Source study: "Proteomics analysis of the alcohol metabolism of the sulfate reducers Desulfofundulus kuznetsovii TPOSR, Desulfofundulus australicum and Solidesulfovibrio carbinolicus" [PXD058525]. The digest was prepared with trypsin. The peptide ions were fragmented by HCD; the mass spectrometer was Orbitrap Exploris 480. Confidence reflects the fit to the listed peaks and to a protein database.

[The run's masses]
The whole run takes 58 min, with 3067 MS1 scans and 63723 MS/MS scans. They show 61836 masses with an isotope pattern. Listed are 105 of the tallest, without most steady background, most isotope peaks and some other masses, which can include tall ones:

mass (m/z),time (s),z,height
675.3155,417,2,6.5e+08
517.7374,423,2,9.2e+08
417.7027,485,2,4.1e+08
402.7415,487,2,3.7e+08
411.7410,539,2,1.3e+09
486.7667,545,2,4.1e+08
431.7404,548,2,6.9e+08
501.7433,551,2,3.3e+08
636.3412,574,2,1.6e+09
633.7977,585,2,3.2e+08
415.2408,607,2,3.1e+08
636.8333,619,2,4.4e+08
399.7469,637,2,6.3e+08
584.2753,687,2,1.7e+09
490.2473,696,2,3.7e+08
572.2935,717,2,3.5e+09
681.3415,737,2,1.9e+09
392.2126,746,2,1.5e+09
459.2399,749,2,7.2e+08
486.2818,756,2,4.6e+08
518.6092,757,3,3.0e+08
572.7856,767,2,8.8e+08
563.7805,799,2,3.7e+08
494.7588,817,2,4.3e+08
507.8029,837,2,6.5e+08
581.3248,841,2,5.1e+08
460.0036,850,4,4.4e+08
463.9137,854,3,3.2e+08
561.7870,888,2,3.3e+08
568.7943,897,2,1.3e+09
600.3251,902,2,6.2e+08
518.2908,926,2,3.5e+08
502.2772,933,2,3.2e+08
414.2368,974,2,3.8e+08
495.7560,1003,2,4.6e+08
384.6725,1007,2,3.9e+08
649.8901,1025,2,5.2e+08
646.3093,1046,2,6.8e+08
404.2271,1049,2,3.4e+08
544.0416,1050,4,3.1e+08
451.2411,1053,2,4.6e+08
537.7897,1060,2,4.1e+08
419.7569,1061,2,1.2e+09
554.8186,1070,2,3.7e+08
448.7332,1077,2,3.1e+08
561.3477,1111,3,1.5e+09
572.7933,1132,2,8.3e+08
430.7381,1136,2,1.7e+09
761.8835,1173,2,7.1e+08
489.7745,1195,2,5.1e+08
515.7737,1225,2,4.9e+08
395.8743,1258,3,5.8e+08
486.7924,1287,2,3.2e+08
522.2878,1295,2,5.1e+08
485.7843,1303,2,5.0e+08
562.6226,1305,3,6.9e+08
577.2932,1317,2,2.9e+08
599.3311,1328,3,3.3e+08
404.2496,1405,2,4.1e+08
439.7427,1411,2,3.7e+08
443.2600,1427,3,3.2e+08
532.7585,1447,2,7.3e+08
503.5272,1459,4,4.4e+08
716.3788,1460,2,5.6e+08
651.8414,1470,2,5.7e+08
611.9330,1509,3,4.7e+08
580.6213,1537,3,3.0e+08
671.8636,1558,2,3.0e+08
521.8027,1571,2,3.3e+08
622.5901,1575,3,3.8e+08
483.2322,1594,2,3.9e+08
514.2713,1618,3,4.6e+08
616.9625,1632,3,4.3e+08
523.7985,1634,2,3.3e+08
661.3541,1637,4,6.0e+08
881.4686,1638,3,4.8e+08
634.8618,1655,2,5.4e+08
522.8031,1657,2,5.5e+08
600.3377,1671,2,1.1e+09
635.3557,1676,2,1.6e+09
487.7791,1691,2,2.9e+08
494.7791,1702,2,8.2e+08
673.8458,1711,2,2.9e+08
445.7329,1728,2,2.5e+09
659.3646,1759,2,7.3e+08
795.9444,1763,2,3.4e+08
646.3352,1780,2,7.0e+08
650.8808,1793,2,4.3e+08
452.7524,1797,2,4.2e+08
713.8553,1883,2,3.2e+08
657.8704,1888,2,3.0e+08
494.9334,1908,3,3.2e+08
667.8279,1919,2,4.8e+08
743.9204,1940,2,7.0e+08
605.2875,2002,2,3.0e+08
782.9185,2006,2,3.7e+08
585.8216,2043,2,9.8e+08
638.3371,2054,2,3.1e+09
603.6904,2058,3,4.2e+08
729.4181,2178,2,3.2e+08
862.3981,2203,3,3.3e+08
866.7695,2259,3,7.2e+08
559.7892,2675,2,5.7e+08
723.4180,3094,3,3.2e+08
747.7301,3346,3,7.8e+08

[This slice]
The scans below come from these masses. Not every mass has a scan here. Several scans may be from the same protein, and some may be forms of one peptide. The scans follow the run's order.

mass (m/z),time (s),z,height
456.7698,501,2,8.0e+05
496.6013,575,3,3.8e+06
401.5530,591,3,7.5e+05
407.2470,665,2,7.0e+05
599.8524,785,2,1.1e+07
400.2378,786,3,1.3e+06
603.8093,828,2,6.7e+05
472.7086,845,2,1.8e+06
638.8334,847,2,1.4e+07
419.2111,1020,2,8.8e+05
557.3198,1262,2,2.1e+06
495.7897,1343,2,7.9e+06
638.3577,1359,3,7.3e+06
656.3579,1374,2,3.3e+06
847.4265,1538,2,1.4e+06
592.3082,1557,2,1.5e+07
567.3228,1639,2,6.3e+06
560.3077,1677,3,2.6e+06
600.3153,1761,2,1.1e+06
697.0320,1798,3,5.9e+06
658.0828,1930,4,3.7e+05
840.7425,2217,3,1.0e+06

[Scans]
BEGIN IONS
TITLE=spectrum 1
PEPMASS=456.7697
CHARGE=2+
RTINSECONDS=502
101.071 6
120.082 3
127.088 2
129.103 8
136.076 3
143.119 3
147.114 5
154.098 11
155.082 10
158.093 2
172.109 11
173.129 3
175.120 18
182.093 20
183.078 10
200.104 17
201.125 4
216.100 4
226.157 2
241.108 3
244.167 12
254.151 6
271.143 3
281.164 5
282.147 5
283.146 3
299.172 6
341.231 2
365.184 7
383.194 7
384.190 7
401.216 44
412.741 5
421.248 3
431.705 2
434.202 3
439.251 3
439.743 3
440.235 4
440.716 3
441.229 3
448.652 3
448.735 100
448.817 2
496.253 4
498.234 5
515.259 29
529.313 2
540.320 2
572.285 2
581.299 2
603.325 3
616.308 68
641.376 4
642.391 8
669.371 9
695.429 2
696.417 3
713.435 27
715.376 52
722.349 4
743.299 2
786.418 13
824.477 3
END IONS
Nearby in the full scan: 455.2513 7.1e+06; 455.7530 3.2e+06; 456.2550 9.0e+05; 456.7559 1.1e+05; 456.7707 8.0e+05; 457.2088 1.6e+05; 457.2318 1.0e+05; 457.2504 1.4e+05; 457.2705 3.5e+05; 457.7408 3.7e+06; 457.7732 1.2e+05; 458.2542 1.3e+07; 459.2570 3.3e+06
Matched peaks:
- y6, 713.44
- b2-H2O, 182.09
- b2, 200.10
- y2, 244.17
- a2, 172.11
- b2-NH3, 183.08
- b6, 669.37
- y5, 642.39
- y1-H2O, 129.10
- Imm-Q, 101.07
- y1, 147.11
- y7-NH3^2, 412.74
- a6, 641.38
- y6-NH3, 696.42
- y7^2, 421.25
- b3, 271.14
- y7-NH3, 824.48
- internal-ALR, 341.23
- y2-H2O, 226.16
- y6-H2O, 695.43
- y4, 529.31
Possible peptides:
#1 AQALREPK (confidence 99%)
Source protein: Chemotaxis protein (C3Y92_15875, A0A4P6HT67, Solidesulfovibrio carbinolicus)
Looks chimeric with: QAVTNPER, 2+, precursor 457.74. Ions: y1 175.12, b3 299.17, y3 401.22, y4 515.26, y5 616.31, y6 715.38, y7 786.42

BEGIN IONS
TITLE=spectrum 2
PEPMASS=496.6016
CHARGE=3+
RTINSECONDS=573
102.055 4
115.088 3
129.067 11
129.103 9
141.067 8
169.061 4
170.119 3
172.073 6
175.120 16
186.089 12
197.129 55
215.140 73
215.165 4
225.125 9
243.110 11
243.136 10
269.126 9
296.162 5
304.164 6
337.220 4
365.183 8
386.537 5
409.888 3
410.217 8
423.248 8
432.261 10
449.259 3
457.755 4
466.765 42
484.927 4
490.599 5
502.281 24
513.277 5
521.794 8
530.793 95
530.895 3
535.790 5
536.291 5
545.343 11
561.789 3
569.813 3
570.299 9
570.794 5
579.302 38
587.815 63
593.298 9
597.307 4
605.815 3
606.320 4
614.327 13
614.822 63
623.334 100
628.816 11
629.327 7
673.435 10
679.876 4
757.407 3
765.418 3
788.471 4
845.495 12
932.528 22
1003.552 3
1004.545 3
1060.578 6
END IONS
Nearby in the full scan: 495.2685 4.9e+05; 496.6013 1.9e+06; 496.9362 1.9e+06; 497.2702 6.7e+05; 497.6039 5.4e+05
Matched peaks:
- y12^2, 623.33
- y10^2, 530.79
- a2, 215.14
- y12-NH3^2, 614.82
- y11^2, 587.82
- y8^2, 466.77
- y11-NH3^2, 579.30
- y9^2, 502.28
- y8, 932.53
- y1, 175.12
- y12-H2O^2, 614.33
- internal-AN, 186.09
- y7, 845.50
- y4, 545.34
- internal-GA, 129.07
- internal-ANG, 243.11
- y3, 432.26
- b2, 243.14
- y5, 673.44
- b2-H2O, 225.13
- y7^2, 423.25
- y10-H2O^2, 521.79
- y10, 1060.58
- internal-NG, 172.07
- y2, 304.16
- parent-H2O^3, 490.60
- b3-H2O, 296.16
- a1, 102.06
- y5^2, 337.22
- y6, 788.47
- y8-H2O^2, 457.76
- y13^2, 679.88
- y9, 1003.55
Possible peptides:
#1 EIANGASGDKLKER (confidence 99%)
Source protein: Chemotaxis protein (C3Y92_15875, A0A4P6HT67, Solidesulfovibrio carbinolicus)

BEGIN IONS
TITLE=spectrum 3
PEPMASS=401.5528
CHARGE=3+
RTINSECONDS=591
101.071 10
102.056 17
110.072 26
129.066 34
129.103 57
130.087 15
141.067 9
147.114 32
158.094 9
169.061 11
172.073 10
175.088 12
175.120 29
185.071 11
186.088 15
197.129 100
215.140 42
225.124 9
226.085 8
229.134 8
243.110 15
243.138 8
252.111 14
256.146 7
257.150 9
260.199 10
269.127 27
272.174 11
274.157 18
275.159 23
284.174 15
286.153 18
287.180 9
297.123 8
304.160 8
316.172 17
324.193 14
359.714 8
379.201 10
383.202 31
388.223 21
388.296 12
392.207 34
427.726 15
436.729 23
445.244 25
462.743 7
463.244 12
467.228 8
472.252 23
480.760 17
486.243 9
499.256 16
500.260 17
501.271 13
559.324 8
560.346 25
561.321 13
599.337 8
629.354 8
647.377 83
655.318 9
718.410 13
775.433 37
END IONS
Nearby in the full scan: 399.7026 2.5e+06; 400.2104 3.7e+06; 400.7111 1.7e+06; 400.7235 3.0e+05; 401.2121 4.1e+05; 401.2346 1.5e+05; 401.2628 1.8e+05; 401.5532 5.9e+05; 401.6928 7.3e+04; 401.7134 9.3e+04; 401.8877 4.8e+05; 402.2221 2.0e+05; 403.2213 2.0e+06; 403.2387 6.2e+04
Compared with scan 2, this peptide measures about 285.15 Da lighter. Recurring here: scan 2's b2. Shifted by that mass: that scan's y3 to 147.11 (y1 here), y4 to 260.20 (y2 here), y5 to 388.30 (y3 here), y7 to 560.35 (y5 here), y8 to 647.38 (y6 here).
Matched peaks:
- y6, 647.38
- y1-H2O, 129.10
- a2, 215.14
- y8, 775.43
- y1, 147.11
- y5, 560.35
- y9^2, 445.24
- y9-NH3^2, 436.73
- y10-NH3^2, 472.25
- y8^2, 388.22
- y10^2, 480.76
- a1, 102.06
- internal-ANG, 243.11
- y1-NH3, 130.09
- y6^2, 324.19
- y7, 718.41
- y3, 388.30
- y2, 260.20
- b2-H2O, 225.12
- b2, 243.14
- y7^2, 359.71
- y6-H2O, 629.35
- b5-H2O, 467.23
Possible peptides:
#1 EIANGASGDKLK (confidence 99%)
Source protein: Chemotaxis protein (C3Y92_15875, A0A4P6HT67, Solidesulfovibrio carbinolicus)

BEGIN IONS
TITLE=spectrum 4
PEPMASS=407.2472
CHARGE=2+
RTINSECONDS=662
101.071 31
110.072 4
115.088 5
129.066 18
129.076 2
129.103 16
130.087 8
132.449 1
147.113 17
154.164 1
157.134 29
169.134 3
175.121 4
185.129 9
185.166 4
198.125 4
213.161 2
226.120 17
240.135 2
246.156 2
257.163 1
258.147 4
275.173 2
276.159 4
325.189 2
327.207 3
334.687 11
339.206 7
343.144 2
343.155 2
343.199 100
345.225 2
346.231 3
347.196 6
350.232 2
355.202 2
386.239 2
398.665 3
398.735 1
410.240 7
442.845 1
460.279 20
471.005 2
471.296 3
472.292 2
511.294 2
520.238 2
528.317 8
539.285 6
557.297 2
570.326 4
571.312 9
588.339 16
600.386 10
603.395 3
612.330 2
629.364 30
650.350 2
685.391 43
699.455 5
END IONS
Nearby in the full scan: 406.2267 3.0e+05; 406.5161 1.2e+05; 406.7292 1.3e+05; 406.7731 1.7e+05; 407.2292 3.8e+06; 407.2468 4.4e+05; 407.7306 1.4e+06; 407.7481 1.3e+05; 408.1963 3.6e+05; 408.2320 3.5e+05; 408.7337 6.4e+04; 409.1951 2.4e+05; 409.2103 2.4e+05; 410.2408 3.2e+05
Matched peaks:
- b4, 343.20
- Imm-Q, 101.07
- y6, 629.36
- a2, 157.13
- y1, 147.11
- y1-H2O, 129.10
- b2, 185.13
- y5, 528.32
- y1-NH3, 130.09
- y2-NH3, 258.15
- y4, 471.30
- y2, 275.17
- y5-NH3, 511.29
- b4-H2O, 325.19
- b7-NH3, 650.35
- internal-TGPV, 355.20
- y2-H2O, 257.16
- parent-NH3^2, 398.74
Possible peptides:
#1 AITGPVQK (confidence 98%)
Source protein: Chemotaxis protein (C3Y92_15875, A0A4P6HT67, Solidesulfovibrio carbinolicus)
Looks chimeric with: GAPQLAEK, 2+, precursor 407.23. Ions: b2 129.07, b3 226.12, y2 276.16, y3 347.20, y4 460.28, y5 588.34, y6 685.39

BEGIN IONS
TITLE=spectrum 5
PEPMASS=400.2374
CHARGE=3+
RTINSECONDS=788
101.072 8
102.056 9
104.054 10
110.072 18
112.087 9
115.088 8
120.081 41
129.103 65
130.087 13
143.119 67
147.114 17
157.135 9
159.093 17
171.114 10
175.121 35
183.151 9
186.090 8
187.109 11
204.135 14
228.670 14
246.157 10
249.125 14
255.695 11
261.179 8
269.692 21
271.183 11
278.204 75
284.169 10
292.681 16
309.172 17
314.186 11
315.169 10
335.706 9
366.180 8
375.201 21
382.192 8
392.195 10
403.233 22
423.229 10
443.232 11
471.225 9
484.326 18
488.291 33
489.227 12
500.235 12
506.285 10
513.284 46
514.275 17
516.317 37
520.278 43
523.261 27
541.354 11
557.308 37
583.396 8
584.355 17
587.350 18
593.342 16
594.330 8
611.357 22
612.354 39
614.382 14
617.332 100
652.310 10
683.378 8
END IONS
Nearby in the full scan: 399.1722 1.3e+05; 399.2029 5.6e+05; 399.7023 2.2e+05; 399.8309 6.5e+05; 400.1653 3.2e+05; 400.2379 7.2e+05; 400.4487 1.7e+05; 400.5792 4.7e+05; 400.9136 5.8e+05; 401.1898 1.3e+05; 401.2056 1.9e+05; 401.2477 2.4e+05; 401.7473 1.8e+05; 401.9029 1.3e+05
Matched peaks:
- y1-H2O, 129.10
- b4, 513.28
- b5, 612.35
- y5, 516.32
- y4, 403.23
- y6, 587.35
- y1, 147.11
- a5, 584.36
- y2, 204.14
- y1-NH3, 130.09
- y2-NH3, 187.11
- y3-H2O, 314.19
- y3-NH3, 315.17
- Imm-R-NH3, 112.09
- Imm-E, 102.06
- Imm-Q, 101.07
- b5-H2O, 594.33
- b6, 683.38
Possible peptides:
#1 LRENVALAQGK (confidence 99%)
Source protein: Chemotaxis protein (C3Y92_15875, A0A4P6HT67, Solidesulfovibrio carbinolicus)
Looks chimeric with: KKQVVPPFEK, 3+, precursor 400.58. Ions: y3 423.23, b4 484.33, y4 520.28, b5 583.40, y5 617.33

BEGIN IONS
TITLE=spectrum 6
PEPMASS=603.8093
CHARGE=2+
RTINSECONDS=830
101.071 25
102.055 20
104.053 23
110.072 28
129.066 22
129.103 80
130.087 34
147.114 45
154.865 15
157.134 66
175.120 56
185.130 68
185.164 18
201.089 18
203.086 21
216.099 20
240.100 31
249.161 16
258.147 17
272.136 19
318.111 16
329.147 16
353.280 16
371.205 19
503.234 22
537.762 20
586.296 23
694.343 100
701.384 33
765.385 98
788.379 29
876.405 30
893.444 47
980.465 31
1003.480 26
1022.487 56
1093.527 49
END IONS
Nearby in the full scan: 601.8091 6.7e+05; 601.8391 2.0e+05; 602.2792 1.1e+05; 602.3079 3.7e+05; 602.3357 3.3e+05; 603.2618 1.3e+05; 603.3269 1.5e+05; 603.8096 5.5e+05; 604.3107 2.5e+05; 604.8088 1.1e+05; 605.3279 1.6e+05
Matched peaks:
- y6, 694.34
- y7, 765.39
- y1-H2O, 129.10
- b2, 185.13
- a2, 157.13
- y9, 1022.49
- y10, 1093.53
- y8, 893.44
- y1, 147.11
- y1-NH3, 130.09
- y7-CH4SO, 701.38
- Imm-Q, 101.07
- Imm-M, 104.05
- internal-AG, 129.07
- y9-NH3^2, 503.23
- Imm-E, 102.06
- internal-AE, 201.09
- internal-AEQ, 329.15
Possible peptides:
#1 IAEQAGEM[Oxidation]LTK (confidence 99%)
Source protein: Chemotaxis protein (C3Y92_15875, A0A4P6HT67, Solidesulfovibrio carbinolicus)

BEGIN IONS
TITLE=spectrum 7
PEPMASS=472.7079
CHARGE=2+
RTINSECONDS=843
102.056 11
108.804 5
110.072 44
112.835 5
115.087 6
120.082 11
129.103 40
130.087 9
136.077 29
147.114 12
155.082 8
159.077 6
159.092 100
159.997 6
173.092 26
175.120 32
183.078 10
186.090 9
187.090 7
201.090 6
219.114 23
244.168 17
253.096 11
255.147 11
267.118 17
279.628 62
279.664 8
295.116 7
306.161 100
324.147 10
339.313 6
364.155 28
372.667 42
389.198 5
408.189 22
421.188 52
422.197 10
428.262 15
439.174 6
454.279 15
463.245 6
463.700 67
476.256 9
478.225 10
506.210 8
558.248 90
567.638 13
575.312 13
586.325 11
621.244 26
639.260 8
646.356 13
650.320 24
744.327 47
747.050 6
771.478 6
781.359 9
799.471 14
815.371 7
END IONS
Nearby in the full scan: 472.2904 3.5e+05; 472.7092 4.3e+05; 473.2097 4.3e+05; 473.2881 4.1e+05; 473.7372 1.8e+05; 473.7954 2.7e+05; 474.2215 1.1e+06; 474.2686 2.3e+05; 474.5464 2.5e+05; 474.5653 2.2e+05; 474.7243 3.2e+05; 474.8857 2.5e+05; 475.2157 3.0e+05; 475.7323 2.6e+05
Matched peaks:
- y2, 306.16
- Imm-W, 159.09
- y4, 558.25
- parent-H2O^2, 463.70
- y4^2, 279.63
- y3, 421.19
- y5, 744.33
- Imm-H, 110.07
- y5^2, 372.67
- y1, 175.12
- y5-NH3^2, 364.16
- a2, 173.09
- b5-H2O, 621.24
- y6^2, 408.19
- internal-HD, 253.10
- a1, 102.06
- b2-H2O, 183.08
- internal-WH, 324.15
- b5, 639.26
- b4-H2O, 506.21
- y6, 815.37
- b2, 201.09
- internal-WHD, 439.17
Possible peptides:
#1 EAWHDMR (confidence 99%)
Source protein: Chromosome partitioning protein (C3Y92_17835, A0A4P6HQE5, Solidesulfovibrio carbinolicus)

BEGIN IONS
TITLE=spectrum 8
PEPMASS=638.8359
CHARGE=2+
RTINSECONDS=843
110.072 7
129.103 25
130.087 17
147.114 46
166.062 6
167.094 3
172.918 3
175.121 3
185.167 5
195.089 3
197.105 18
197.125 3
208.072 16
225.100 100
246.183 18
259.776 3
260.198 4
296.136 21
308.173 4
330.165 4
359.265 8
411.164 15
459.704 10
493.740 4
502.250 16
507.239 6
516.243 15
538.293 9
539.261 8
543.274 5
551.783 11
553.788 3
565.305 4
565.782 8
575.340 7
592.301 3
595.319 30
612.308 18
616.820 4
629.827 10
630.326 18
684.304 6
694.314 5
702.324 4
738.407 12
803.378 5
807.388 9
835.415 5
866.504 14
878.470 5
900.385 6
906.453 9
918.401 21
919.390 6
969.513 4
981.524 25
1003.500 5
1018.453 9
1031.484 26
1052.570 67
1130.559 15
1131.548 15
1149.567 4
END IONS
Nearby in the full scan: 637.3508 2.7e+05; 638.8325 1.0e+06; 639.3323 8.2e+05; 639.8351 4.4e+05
Matched peaks:
- b2, 225.10
- y9, 1052.57
- y1, 147.11
- y10^2, 595.32
- b9, 1031.48
- y8, 981.52
- y1-H2O, 129.10
- b3, 296.14
- b8, 918.40
- y2, 246.18
- parent-NH3^2, 630.33
- a2, 197.11
- y1-NH3, 130.09
- b4, 411.16
- b9^2, 516.24
- b10, 1130.56
- y7, 866.50
- y6, 738.41
- parent-H2O^2, 629.83
- b8^2, 459.70
- b5, 539.26
- y3, 359.27
- b10^2, 565.78
- Imm-H, 110.07
- y5, 575.34
- b8-H2O, 900.39
- b9-H2O^2, 507.24
- b7, 803.38
- b6, 702.32
- internal-TDL, 330.17
Possible peptides:
#1 SHADKYTDLVK (confidence 99%)
Source protein: Chemotaxis protein (C3Y92_15875, A0A4P6HT67, Solidesulfovibrio carbinolicus)

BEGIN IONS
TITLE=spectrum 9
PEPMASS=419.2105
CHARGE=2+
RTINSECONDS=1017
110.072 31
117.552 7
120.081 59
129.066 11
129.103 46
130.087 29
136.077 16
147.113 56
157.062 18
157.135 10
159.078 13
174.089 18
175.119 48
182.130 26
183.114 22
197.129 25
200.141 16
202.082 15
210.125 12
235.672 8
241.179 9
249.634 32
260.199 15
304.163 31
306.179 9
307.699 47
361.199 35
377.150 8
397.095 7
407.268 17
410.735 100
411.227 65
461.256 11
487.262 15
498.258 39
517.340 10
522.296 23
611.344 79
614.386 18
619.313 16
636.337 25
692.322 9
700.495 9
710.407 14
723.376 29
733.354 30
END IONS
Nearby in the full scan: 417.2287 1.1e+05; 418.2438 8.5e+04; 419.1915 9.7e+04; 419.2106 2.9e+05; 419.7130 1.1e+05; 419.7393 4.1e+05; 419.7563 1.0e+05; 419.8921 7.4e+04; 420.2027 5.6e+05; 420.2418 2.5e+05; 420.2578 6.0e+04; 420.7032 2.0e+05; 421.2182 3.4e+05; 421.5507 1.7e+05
Matched peaks:
- Imm-F, 120.08
- y1, 147.11
- y1-H2O, 129.10
- y6, 723.38
- y1-NH3, 130.09
- y5, 636.34
- y4, 522.30
- a2, 174.09
- y3, 407.27
- y5-NH3, 619.31
- b2, 202.08
- y2, 260.20
- internal-NDF, 377.15
Possible peptides:
#1 NSNDFLK (confidence 99%)
Source protein: Chemotaxis protein (C3Y92_15875, A0A4P6HT67, Solidesulfovibrio carbinolicus)

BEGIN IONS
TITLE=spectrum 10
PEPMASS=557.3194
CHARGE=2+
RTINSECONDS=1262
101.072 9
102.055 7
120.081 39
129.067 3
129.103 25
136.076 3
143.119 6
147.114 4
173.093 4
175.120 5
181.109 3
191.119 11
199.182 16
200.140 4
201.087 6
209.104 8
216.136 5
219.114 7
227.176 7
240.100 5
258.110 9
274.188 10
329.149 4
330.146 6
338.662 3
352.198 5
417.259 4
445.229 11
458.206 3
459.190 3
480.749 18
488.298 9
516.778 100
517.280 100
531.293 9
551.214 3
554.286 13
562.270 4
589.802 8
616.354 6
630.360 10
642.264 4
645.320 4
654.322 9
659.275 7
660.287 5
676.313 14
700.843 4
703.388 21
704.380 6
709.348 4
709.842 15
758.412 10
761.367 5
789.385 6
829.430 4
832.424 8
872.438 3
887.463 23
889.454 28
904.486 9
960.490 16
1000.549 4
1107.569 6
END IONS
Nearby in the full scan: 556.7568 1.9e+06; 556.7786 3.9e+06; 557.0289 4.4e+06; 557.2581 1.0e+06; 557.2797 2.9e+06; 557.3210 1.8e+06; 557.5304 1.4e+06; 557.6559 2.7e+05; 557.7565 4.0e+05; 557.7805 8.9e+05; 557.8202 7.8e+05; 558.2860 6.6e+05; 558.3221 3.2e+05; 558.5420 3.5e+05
Matched peaks:
- y8, 887.46
- a2, 199.18
- y7, 758.41
- y2, 274.19
- y6, 630.36
- Imm-Q, 101.07
- y5, 531.29
- Imm-E, 102.06
- b2, 227.18
- y1, 175.12
- y9, 1000.55
Possible peptides:
#1 IIEQVAADVR (confidence 90%)
Source protein: Chromosome partitioning protein (C3Y92_17835, A0A4P6HQE5, Solidesulfovibrio carbinolicus)
Looks chimeric with: SKTMNNLQEAFAGESQANRK, 4+, precursor 556.78. Ions: y1 147.11, b2 216.14, y3 417.26, y4 488.30, b5 562.27, y5 616.35, b6 676.31, y6 703.39, y8 889.45, y9 960.49

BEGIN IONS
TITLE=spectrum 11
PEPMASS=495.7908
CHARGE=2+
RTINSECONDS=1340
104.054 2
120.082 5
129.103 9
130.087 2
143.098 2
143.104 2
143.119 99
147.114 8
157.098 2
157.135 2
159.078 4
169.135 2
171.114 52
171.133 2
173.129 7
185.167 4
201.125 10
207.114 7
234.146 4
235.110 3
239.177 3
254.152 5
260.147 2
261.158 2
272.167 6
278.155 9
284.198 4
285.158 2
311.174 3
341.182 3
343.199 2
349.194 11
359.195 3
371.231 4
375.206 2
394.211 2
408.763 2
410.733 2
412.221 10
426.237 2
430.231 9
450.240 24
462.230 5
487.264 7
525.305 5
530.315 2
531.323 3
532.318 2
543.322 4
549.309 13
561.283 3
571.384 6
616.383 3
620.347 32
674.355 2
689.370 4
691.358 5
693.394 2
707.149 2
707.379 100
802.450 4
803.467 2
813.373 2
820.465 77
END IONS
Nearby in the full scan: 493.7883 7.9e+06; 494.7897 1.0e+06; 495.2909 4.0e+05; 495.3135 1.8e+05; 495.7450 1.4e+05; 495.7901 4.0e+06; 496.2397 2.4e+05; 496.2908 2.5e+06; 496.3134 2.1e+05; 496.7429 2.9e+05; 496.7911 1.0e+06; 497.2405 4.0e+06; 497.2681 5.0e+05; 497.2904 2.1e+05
Matched peaks:
- y7, 707.38
- a2, 143.12
- y8, 820.47
- b2, 171.11
- y6, 620.35
- y4, 450.24
- y5, 549.31
- y3, 349.19
- internal-IS, 201.13
- y1-H2O, 129.10
- y2, 278.16
- y1, 147.11
- internal-IS-CO, 173.13
- b3, 284.20
- y8-H2O, 802.45
- b4, 371.23
- y7-H2O, 689.37
- internal-SA, 159.08
- internal-SAVT, 359.20
- y1-NH3, 130.09
- y8^2, 410.73
- y2-H2O, 260.15
- internal-AVTA, 343.20
- Imm-M, 104.05
Possible peptides:
#1 AVISAVTAMK (confidence 99%)
Source protein: Chemotaxis protein (C3Y92_15875, A0A4P6HT67, Solidesulfovibrio carbinolicus)

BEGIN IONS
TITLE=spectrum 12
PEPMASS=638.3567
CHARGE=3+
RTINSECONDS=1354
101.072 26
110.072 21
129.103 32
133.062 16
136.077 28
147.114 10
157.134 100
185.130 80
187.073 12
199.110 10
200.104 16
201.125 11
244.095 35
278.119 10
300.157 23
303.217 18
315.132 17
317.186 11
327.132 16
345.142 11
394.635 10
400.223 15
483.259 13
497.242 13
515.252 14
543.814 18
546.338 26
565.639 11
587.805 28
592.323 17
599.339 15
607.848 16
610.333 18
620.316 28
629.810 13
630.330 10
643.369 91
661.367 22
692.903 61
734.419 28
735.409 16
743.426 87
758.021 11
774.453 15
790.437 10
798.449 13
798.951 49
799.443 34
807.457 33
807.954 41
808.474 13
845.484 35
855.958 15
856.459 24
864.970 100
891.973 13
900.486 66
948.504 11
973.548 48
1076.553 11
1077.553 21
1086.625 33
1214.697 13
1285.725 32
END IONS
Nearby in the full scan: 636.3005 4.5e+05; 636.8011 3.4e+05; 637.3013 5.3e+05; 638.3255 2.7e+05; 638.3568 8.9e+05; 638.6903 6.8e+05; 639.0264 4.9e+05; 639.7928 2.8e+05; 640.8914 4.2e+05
Matched peaks:
- a2, 157.13
- y15^2, 864.97
- y11^2, 643.37
- y13^2, 743.43
- b2, 185.13
- y16^2, 900.49
- y12^2, 692.90
- y14-NH3^2, 798.95
- y8, 973.55
- y14^2 iso1, 807.95
- y7, 845.48
- internal-DQ, 244.10
- y14^2, 807.46
- y9, 1086.63
- y1-H2O, 129.10
- y11, 1285.73
- y13-H2O^2, 734.42
- y4, 546.34
- Imm-Q, 101.07
- y15-NH3^2, 856.46
- b3, 300.16
- y5, 661.37
- y2, 303.22
- y9^2, 543.81
- internal-ADQ, 315.13
- internal-AQ, 200.10
- internal-DQT-H2O, 327.13
- y10^2, 607.85
- y10-NH3^2, 599.34
- y6, 774.45
- internal-QTVA, 400.22
- y15-H2O^2, 855.96
- y16-NH3^2, 891.97
- y14-H2O^2, 798.45
- y10, 1214.70
- internal-AD, 187.07
- internal-TV, 201.13
- internal-DQT, 345.14
- y1, 147.11
Possible peptides:
#1 LADQTVAQIQALDKDRK (confidence 99%)
Source protein: Chemotaxis protein (C3Y92_15875, A0A4P6HT67, Solidesulfovibrio carbinolicus)

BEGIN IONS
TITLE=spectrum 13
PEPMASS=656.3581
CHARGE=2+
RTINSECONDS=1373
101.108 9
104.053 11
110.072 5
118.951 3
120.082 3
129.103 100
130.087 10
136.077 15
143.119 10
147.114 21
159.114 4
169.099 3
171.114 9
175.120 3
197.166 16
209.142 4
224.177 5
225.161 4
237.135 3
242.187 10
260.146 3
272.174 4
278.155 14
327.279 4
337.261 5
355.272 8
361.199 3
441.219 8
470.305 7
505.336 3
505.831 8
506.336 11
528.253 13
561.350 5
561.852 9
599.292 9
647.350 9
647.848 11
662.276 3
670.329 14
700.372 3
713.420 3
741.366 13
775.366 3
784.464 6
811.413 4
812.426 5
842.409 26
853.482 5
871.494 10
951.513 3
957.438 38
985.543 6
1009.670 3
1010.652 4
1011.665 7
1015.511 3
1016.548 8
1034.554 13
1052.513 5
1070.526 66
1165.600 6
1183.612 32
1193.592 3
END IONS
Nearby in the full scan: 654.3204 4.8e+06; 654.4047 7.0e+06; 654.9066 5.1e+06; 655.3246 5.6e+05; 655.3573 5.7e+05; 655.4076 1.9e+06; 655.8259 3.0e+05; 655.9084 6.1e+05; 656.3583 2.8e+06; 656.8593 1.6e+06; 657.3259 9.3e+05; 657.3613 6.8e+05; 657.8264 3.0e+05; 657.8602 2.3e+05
Matched peaks:
- y1-H2O, 129.10
- y10, 1070.53
- y9, 957.44
- y11, 1183.61
- y8, 842.41
- y1, 147.11
- Imm-Y, 136.08
- y2, 278.16
- y6, 670.33
- b10, 1034.55
- y7, 741.37
- y4, 528.25
- parent-NH3^2, 647.85
- Imm-M, 104.05
- b2, 242.19
- b9, 871.49
- y1-NH3, 130.09
- parent-H2O^2, 647.35
- a1, 101.11
- y5, 599.29
- y3, 441.22
- b3, 355.27
- b10-H2O, 1016.55
- b4, 470.31
- b8, 784.46
- b11, 1165.60
- b2-H2O, 224.18
- b9-H2O, 853.48
- y10-H2O, 1052.51
- b3-H2O, 337.26
- b2-NH3, 225.16
- a3, 327.28
- b7, 713.42
- y2-H2O, 260.15
Possible peptides:
#1 KLLDTAAASYMK (confidence 99%)
Source protein: Chemotaxis protein (C3Y92_15875, A0A4P6HT67, Solidesulfovibrio carbinolicus)

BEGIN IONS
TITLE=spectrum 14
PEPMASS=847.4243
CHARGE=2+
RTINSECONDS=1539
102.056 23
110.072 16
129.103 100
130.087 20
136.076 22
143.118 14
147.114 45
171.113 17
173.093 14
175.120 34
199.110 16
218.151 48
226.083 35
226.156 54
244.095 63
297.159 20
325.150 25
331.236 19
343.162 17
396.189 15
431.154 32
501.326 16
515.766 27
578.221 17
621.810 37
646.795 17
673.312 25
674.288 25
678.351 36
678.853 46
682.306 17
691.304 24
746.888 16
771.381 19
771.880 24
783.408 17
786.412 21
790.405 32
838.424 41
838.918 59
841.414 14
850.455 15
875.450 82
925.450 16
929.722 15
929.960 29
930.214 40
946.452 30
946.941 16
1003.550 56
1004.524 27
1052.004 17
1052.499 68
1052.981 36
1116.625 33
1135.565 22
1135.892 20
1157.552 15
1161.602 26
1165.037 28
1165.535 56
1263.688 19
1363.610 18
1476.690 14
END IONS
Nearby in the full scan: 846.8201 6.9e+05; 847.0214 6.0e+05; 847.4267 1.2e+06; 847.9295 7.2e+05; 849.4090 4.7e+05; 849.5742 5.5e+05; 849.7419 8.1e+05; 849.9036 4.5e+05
Compared with scan 9, this peptide measures about 856.43 Da heavier. Recurring here: that scan's y1. Shifted by that mass: that scan's y2 to 1116.63 (y10 here), y3 to 1263.69 (y11 here).
Matched peaks:
- y1-H2O, 129.10
- y8, 875.45
- parent-NH3^2, 838.92
- y9, 1003.55
- y2, 218.15
- y1, 147.11
- parent-H2O^2, 838.42
- y10, 1116.63
- y14^2, 790.41
- b4, 431.15
- b12-H2O^2, 673.31
- b6-NH3, 674.29
- b6, 691.30
- Imm-E, 102.06
- y1-NH3, 130.09
- y3, 331.24
- y7-NH3, 771.38
- y11, 1263.69
- b12, 1363.61
- b11^2, 646.80
- b5, 578.22
- b12^2, 682.31
- y13^2, 746.89
- b13, 1476.69
Possible peptides:
#1 NSNDFLKSQEEALAK (confidence 99%)
Source protein: Chemotaxis protein (C3Y92_15875, A0A4P6HT67, Solidesulfovibrio carbinolicus)

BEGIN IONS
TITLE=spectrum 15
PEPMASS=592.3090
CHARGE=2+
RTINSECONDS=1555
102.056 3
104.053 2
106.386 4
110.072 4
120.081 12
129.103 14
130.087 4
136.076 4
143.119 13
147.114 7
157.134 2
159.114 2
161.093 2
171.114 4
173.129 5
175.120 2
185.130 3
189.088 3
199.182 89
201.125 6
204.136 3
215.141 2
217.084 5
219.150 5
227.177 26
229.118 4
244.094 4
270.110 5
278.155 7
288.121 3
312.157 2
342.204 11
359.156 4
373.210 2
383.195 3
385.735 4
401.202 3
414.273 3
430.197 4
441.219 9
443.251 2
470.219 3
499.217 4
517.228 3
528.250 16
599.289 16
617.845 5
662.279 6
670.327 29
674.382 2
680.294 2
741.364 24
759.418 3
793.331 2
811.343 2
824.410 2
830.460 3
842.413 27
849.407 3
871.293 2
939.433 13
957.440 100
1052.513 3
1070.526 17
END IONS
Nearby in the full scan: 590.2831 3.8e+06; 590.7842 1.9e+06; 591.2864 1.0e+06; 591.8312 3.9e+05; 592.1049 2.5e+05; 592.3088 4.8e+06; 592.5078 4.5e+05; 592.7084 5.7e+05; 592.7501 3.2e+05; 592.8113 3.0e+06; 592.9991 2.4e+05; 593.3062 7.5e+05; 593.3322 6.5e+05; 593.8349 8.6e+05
Compared with scan 13, the neutral mass is about 128.10 Da lighter. Recurring here: scan 13's y3, y4, y5, y6, y7, y8, y9 and y10. Moved by the same mass: that scan's b3 to 227.18 (b2 here), b4 to 342.20 (b3 here).
Matched peaks:
- y9, 957.44
- a2, 199.18
- y6, 670.33
- y8, 842.41
- b2, 227.18
- y7, 741.36
- y10, 1070.53
- y5, 599.29
- y4, 528.25
- y1-H2O, 129.10
- y9-H2O, 939.43
- b3, 342.20
- y3, 441.22
- y1, 147.11
- y2, 278.16
- internal-LD-CO, 201.13
- internal-DT, 217.08
- internal-DTA-H2O, 270.11
- internal-DTAA, 359.16
- y1-NH3, 130.09
- internal-LD, 229.12
- Imm-Y, 136.08
- internal-DTA, 288.12
- y9-H2O^2, 470.22
- internal-DT-CO, 189.09
- y10-H2O, 1052.51
- internal-LDTA, 401.20
- b4, 443.25
- Imm-M, 104.05
Possible peptides:
#1 LLDTAAASYMK (confidence 99%)
Source protein: Chemotaxis protein (C3Y92_15875, A0A4P6HT67, Solidesulfovibrio carbinolicus)

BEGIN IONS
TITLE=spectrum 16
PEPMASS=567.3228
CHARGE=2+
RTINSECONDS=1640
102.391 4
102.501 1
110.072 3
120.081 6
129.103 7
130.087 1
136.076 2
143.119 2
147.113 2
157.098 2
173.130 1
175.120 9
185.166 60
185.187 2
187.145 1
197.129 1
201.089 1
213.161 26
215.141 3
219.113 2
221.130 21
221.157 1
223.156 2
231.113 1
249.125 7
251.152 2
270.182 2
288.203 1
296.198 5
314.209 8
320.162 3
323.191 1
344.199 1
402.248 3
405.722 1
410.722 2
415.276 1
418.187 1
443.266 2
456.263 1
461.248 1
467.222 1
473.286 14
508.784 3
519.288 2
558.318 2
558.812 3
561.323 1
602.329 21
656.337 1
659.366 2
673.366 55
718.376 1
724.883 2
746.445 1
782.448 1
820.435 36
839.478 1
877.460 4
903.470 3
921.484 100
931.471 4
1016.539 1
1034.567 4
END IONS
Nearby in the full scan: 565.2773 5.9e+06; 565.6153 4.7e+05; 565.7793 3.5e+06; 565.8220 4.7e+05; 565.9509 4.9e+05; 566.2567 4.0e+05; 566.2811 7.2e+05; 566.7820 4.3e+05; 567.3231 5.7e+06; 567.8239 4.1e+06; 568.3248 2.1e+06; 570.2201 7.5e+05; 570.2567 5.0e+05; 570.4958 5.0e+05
Matched peaks:
- y8, 921.48
- a2, 185.17
- y6, 673.37
- y7, 820.44
- b2, 213.16
- internal-TF-CO, 221.13
- y5, 602.33
- y4, 473.29
- y1, 175.12
- b3, 314.21
- internal-TF, 249.13
- Imm-F, 120.08
- b3-H2O, 296.20
- y9, 1034.57
- internal-IT, 215.14
- y3, 402.25
- y9-H2O^2, 508.78
- internal-TFA, 320.16
- y8-H2O, 903.47
- parent-NH3^2, 558.81
- parent-H2O^2, 558.32
- b4-H2O, 443.27
- y7^2, 410.72
- internal-FA, 219.11
- internal-IT-H2O, 197.13
- y2, 288.20
- internal-IT-CO, 187.15
- y4-NH3, 456.26
- internal-AE, 201.09
- y6-NH3, 656.34
- internal-TF-H2O, 231.11
- y8^2, 461.25
Possible peptides:
#1 VITFAEANIR (confidence 99%)
Source protein: Chemotaxis protein (C3Y92_15875, A0A4P6HT67, Solidesulfovibrio carbinolicus)

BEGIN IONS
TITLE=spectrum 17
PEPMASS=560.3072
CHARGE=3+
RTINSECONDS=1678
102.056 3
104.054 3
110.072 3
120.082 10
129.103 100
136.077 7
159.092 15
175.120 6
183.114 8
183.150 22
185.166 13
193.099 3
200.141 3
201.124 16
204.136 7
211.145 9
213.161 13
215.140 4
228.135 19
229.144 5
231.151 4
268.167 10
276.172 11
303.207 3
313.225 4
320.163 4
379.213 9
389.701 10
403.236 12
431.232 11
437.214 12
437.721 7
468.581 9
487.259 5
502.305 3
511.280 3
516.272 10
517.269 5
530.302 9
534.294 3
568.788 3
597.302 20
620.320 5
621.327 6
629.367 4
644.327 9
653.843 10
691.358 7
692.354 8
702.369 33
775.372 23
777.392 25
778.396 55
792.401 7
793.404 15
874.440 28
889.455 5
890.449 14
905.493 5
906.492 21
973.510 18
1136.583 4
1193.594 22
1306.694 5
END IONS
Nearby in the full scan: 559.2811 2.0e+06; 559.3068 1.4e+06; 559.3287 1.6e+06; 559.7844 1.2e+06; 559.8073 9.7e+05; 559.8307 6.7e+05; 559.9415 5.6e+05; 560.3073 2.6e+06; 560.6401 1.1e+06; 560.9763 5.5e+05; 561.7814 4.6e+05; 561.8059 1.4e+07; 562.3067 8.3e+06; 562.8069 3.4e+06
Matched peaks:
- y12^2, 702.37
- y7, 874.44
- y6, 775.37
- y10, 1193.59
- y10^2, 597.30
- y8, 973.51
- b7^2, 403.24
- b2, 276.17
- internal-PLGY, 431.23
- y11^2, 653.84
- Imm-F, 120.08
- internal-PLG, 268.17
- y4, 516.27
- internal-PLGYV, 530.30
- y12^3, 468.58
- y3, 379.21
- y5, 644.33
- y7^2, 437.72
- Imm-Y, 136.08
- y1, 175.12
- y8^2, 487.26
- internal-GYV, 320.16
- internal-PLGYVV, 629.37
- y9, 1136.58
- Imm-M, 104.05
- Imm-H, 110.07
- y13^3, 511.28
- y9^2, 568.79
Possible peptides:
#1 FKPLGYVVMQHGFR (confidence 99%)
Source protein: Chromosome partitioning protein (C3Y92_17835, A0A4P6HQE5, Solidesulfovibrio carbinolicus)

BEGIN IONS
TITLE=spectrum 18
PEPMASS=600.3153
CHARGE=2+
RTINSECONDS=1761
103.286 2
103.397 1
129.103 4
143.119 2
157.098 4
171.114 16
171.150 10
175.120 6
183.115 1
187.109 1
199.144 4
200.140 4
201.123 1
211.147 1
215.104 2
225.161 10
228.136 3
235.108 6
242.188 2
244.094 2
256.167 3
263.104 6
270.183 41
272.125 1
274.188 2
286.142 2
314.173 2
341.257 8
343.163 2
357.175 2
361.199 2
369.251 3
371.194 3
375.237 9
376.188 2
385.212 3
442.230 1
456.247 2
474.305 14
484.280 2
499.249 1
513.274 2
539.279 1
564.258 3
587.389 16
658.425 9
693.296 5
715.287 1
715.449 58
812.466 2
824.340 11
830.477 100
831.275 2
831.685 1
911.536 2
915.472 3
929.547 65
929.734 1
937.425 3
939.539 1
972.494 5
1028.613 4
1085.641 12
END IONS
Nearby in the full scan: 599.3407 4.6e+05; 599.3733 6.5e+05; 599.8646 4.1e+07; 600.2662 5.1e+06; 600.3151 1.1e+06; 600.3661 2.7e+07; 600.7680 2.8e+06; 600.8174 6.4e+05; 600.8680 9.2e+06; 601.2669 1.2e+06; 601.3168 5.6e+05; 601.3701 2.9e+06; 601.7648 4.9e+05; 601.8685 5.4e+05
Matched peaks:
- y1, 175.12
- y8, 972.49
- a2, 200.14
- y7, 915.47
- b2, 228.14
- y2, 361.20
Possible peptides:
#1 NLGPTLQDWR (confidence 90%)
Source protein: Chromosome partitioning protein (C3Y92_17835, A0A4P6HQE5, Solidesulfovibrio carbinolicus)
Looks chimeric with: LGVVDGALVTVR, 2+, precursor 599.86. Ions: b2 171.11, b3 270.18, y2 274.19, b4 369.25, y3 375.24, y4 474.31, b5 484.28, y5 587.39, y6 658.43, y7 715.45, y8 830.48, y9 929.55, y10 1028.61, y11 1085.64

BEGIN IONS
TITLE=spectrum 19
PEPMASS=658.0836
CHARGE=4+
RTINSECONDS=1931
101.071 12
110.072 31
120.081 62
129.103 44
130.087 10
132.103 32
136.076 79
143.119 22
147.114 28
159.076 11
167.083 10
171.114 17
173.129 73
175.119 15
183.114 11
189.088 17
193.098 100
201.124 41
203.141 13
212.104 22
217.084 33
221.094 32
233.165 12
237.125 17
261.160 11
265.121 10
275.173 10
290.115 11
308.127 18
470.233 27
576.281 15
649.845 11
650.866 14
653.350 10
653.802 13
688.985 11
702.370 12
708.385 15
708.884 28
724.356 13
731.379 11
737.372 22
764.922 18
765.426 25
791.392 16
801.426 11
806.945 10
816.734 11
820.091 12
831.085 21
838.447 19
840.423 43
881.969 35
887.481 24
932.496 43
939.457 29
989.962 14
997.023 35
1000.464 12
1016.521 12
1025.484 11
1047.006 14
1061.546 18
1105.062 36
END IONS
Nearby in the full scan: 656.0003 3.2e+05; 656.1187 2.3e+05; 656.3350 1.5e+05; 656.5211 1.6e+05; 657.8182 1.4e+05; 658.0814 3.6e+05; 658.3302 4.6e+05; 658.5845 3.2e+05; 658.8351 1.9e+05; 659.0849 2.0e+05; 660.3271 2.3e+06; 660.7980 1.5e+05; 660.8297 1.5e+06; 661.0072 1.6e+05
Matched peaks:
- a2, 193.10
- Imm-Y, 136.08
- Imm-F, 120.08
- y1-H2O, 129.10
- y16^2, 932.50
- y19^2, 1105.06
- y15^2, 881.97
- y17^2, 997.02
- b2, 221.09
- y1, 147.11
- y13^2 iso1, 765.43
- y14^2, 838.45
- b3, 308.13
- y13^2, 764.92
- y18^2, 1061.55
- y12^2, 708.39
- y11^2, 650.87
- Imm-Q, 101.07
- b3-H2O, 290.12
- y2, 275.17
- y1-NH3, 130.09
Possible peptides:
#1 GYSLSEETSFLDEGKKELNQVQK (confidence 99%)
Source protein: Chemotaxis protein (C3Y92_15875, A0A4P6HT67, Solidesulfovibrio carbinolicus)

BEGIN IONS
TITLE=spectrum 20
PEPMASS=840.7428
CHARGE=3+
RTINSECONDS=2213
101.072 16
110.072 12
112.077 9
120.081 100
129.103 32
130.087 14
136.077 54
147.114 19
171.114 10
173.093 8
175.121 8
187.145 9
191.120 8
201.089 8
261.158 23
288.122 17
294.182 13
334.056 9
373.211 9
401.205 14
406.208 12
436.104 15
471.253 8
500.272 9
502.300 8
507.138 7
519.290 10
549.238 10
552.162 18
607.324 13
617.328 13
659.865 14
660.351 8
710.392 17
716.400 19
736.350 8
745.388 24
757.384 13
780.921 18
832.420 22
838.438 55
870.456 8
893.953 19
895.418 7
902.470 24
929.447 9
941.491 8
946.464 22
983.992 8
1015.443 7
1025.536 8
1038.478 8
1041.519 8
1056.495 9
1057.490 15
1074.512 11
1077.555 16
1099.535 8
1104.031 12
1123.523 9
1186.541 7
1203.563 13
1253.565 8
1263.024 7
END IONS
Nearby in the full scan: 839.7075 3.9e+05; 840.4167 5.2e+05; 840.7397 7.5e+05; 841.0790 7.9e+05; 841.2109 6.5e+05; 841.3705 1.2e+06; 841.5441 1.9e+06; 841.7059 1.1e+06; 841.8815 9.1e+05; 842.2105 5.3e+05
Matched peaks:
- y1-H2O, 129.10
- y7, 745.39
- y2, 261.16
- y9, 946.46
- y8, 832.42
- y1, 147.11
- b3, 288.12
- Imm-Q, 101.07
- y10-NH3, 1057.49
- y1-NH3, 130.09
- b4, 401.21
- y11, 1203.56
- y5, 617.33
- b7, 757.38
- y10, 1074.51
- a4, 373.21
- b5, 500.27
- y9-NH3, 929.45
- y4, 502.30
- b9, 941.49
- b2, 173.09
- b8, 870.46
- y11-NH3, 1186.54
Possible peptides:
#1 TADLVQEIAASSMEQNSGADQINK (confidence 99%)
Source protein: Chemotaxis protein (C3Y92_15875, A0A4P6HT67, Solidesulfovibrio carbinolicus)

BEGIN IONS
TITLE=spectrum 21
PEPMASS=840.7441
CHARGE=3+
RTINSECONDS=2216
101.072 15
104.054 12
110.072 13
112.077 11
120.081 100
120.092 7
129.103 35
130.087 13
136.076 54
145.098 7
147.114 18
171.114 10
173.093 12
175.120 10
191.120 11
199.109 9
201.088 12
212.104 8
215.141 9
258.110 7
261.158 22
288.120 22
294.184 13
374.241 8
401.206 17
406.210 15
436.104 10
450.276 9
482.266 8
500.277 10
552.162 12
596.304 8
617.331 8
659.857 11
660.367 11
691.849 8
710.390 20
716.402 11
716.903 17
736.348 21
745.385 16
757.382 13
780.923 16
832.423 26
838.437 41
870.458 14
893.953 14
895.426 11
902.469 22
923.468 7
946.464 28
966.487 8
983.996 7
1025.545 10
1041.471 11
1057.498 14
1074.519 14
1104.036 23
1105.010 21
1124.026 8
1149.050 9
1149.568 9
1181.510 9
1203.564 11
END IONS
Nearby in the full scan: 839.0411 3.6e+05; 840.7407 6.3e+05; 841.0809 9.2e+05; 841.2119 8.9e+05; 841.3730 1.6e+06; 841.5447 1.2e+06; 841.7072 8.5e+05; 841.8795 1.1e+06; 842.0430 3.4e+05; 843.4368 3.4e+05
Same precursor as scan 20 and at about the same time. Recurring here: that scan's y1, y2, y5, y7, y8, y9, y10 and y11.
Matched peaks:
- y1-H2O, 129.10
- y9, 946.46
- y8, 832.42
- y2, 261.16
- b3, 288.12
- y1, 147.11
- b4, 401.21
- y7, 745.39
- Imm-Q, 101.07
- y10, 1074.52
- y10-NH3, 1057.50
- b8, 870.46
- b7, 757.38
- y1-NH3, 130.09
- b2, 173.09
- Imm-M, 104.05
- y11, 1203.56
- b5, 500.28
- y5, 617.33
- y3, 374.24
- b5-H2O, 482.27
- a2, 145.10
Possible peptides:
#1 TADLVQEIAASSMEQNSGADQINK (confidence 99%)
Source protein: Chemotaxis protein (C3Y92_15875, A0A4P6HT67, Solidesulfovibrio carbinolicus)

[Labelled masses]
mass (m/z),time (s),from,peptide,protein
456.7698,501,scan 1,AQALREPK,Chemotaxis protein (A0A4P6HT67)
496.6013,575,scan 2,EIANGASGDKLKER,Chemotaxis protein (A0A4P6HT67)
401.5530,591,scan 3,EIANGASGDKLK,Chemotaxis protein (A0A4P6HT67)
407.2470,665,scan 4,AITGPVQK,Chemotaxis protein (A0A4P6HT67)
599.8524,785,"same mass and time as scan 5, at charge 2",LRENVALAQGK,Chemotaxis protein (A0A4P6HT67)
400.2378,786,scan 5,LRENVALAQGK,Chemotaxis protein (A0A4P6HT67)
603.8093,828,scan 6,IAEQAGEM[Oxidation]LTK,Chemotaxis protein (A0A4P6HT67)
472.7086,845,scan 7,EAWHDMR,Chromosome partitioning protein (A0A4P6HQE5)
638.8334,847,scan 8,SHADKYTDLVK,Chemotaxis protein (A0A4P6HT67)
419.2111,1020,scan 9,NSNDFLK,Chemotaxis protein (A0A4P6HT67)
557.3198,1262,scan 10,IIEQVAADVR,Chromosome partitioning protein (A0A4P6HQE5)
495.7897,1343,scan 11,AVISAVTAMK,Chemotaxis protein (A0A4P6HT67)
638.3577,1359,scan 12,LADQTVAQIQALDKDRK,Chemotaxis protein (A0A4P6HT67)
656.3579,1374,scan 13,KLLDTAAASYMK,Chemotaxis protein (A0A4P6HT67)
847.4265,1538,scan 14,NSNDFLKSQEEALAK,Chemotaxis protein (A0A4P6HT67)
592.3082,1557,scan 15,LLDTAAASYMK,Chemotaxis protein (A0A4P6HT67)
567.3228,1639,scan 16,VITFAEANIR,Chemotaxis protein (A0A4P6HT67)
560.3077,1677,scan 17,FKPLGYVVMQHGFR,Chromosome partitioning protein (A0A4P6HQE5)
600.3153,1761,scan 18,NLGPTLQDWR,Chromosome partitioning protein (A0A4P6HQE5)
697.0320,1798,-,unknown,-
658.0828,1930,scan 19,GYSLSEETSFLDEGKKELNQVQK,Chemotaxis protein (A0A4P6HT67)
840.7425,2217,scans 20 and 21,TADLVQEIAASSMEQNSGADQINK,Chemotaxis protein (A0A4P6HT67)

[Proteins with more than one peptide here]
- Scans 1, 2, 3, 4, 5, 6, 8, 9, 11, 12, 13, 14, 15, 16, 19, 20 and 21: 16 peptides of Chemotaxis protein (C3Y92_15875, A0A4P6HT67, Solidesulfovibrio carbinolicus). These scans cover residues 69-91, 98-119, 126-182, 206-213, 234-243, 337-344, 463-472, 540-550 and 558-581 of its 669 residues.
- Scans 7, 10, 17 and 18: 4 peptides of Chromosome partitioning protein (C3Y92_17835, A0A4P6HQE5, Solidesulfovibrio carbinolicus). These scans cover residues 133-142, 184-200 and 214-227 of its 328 residues.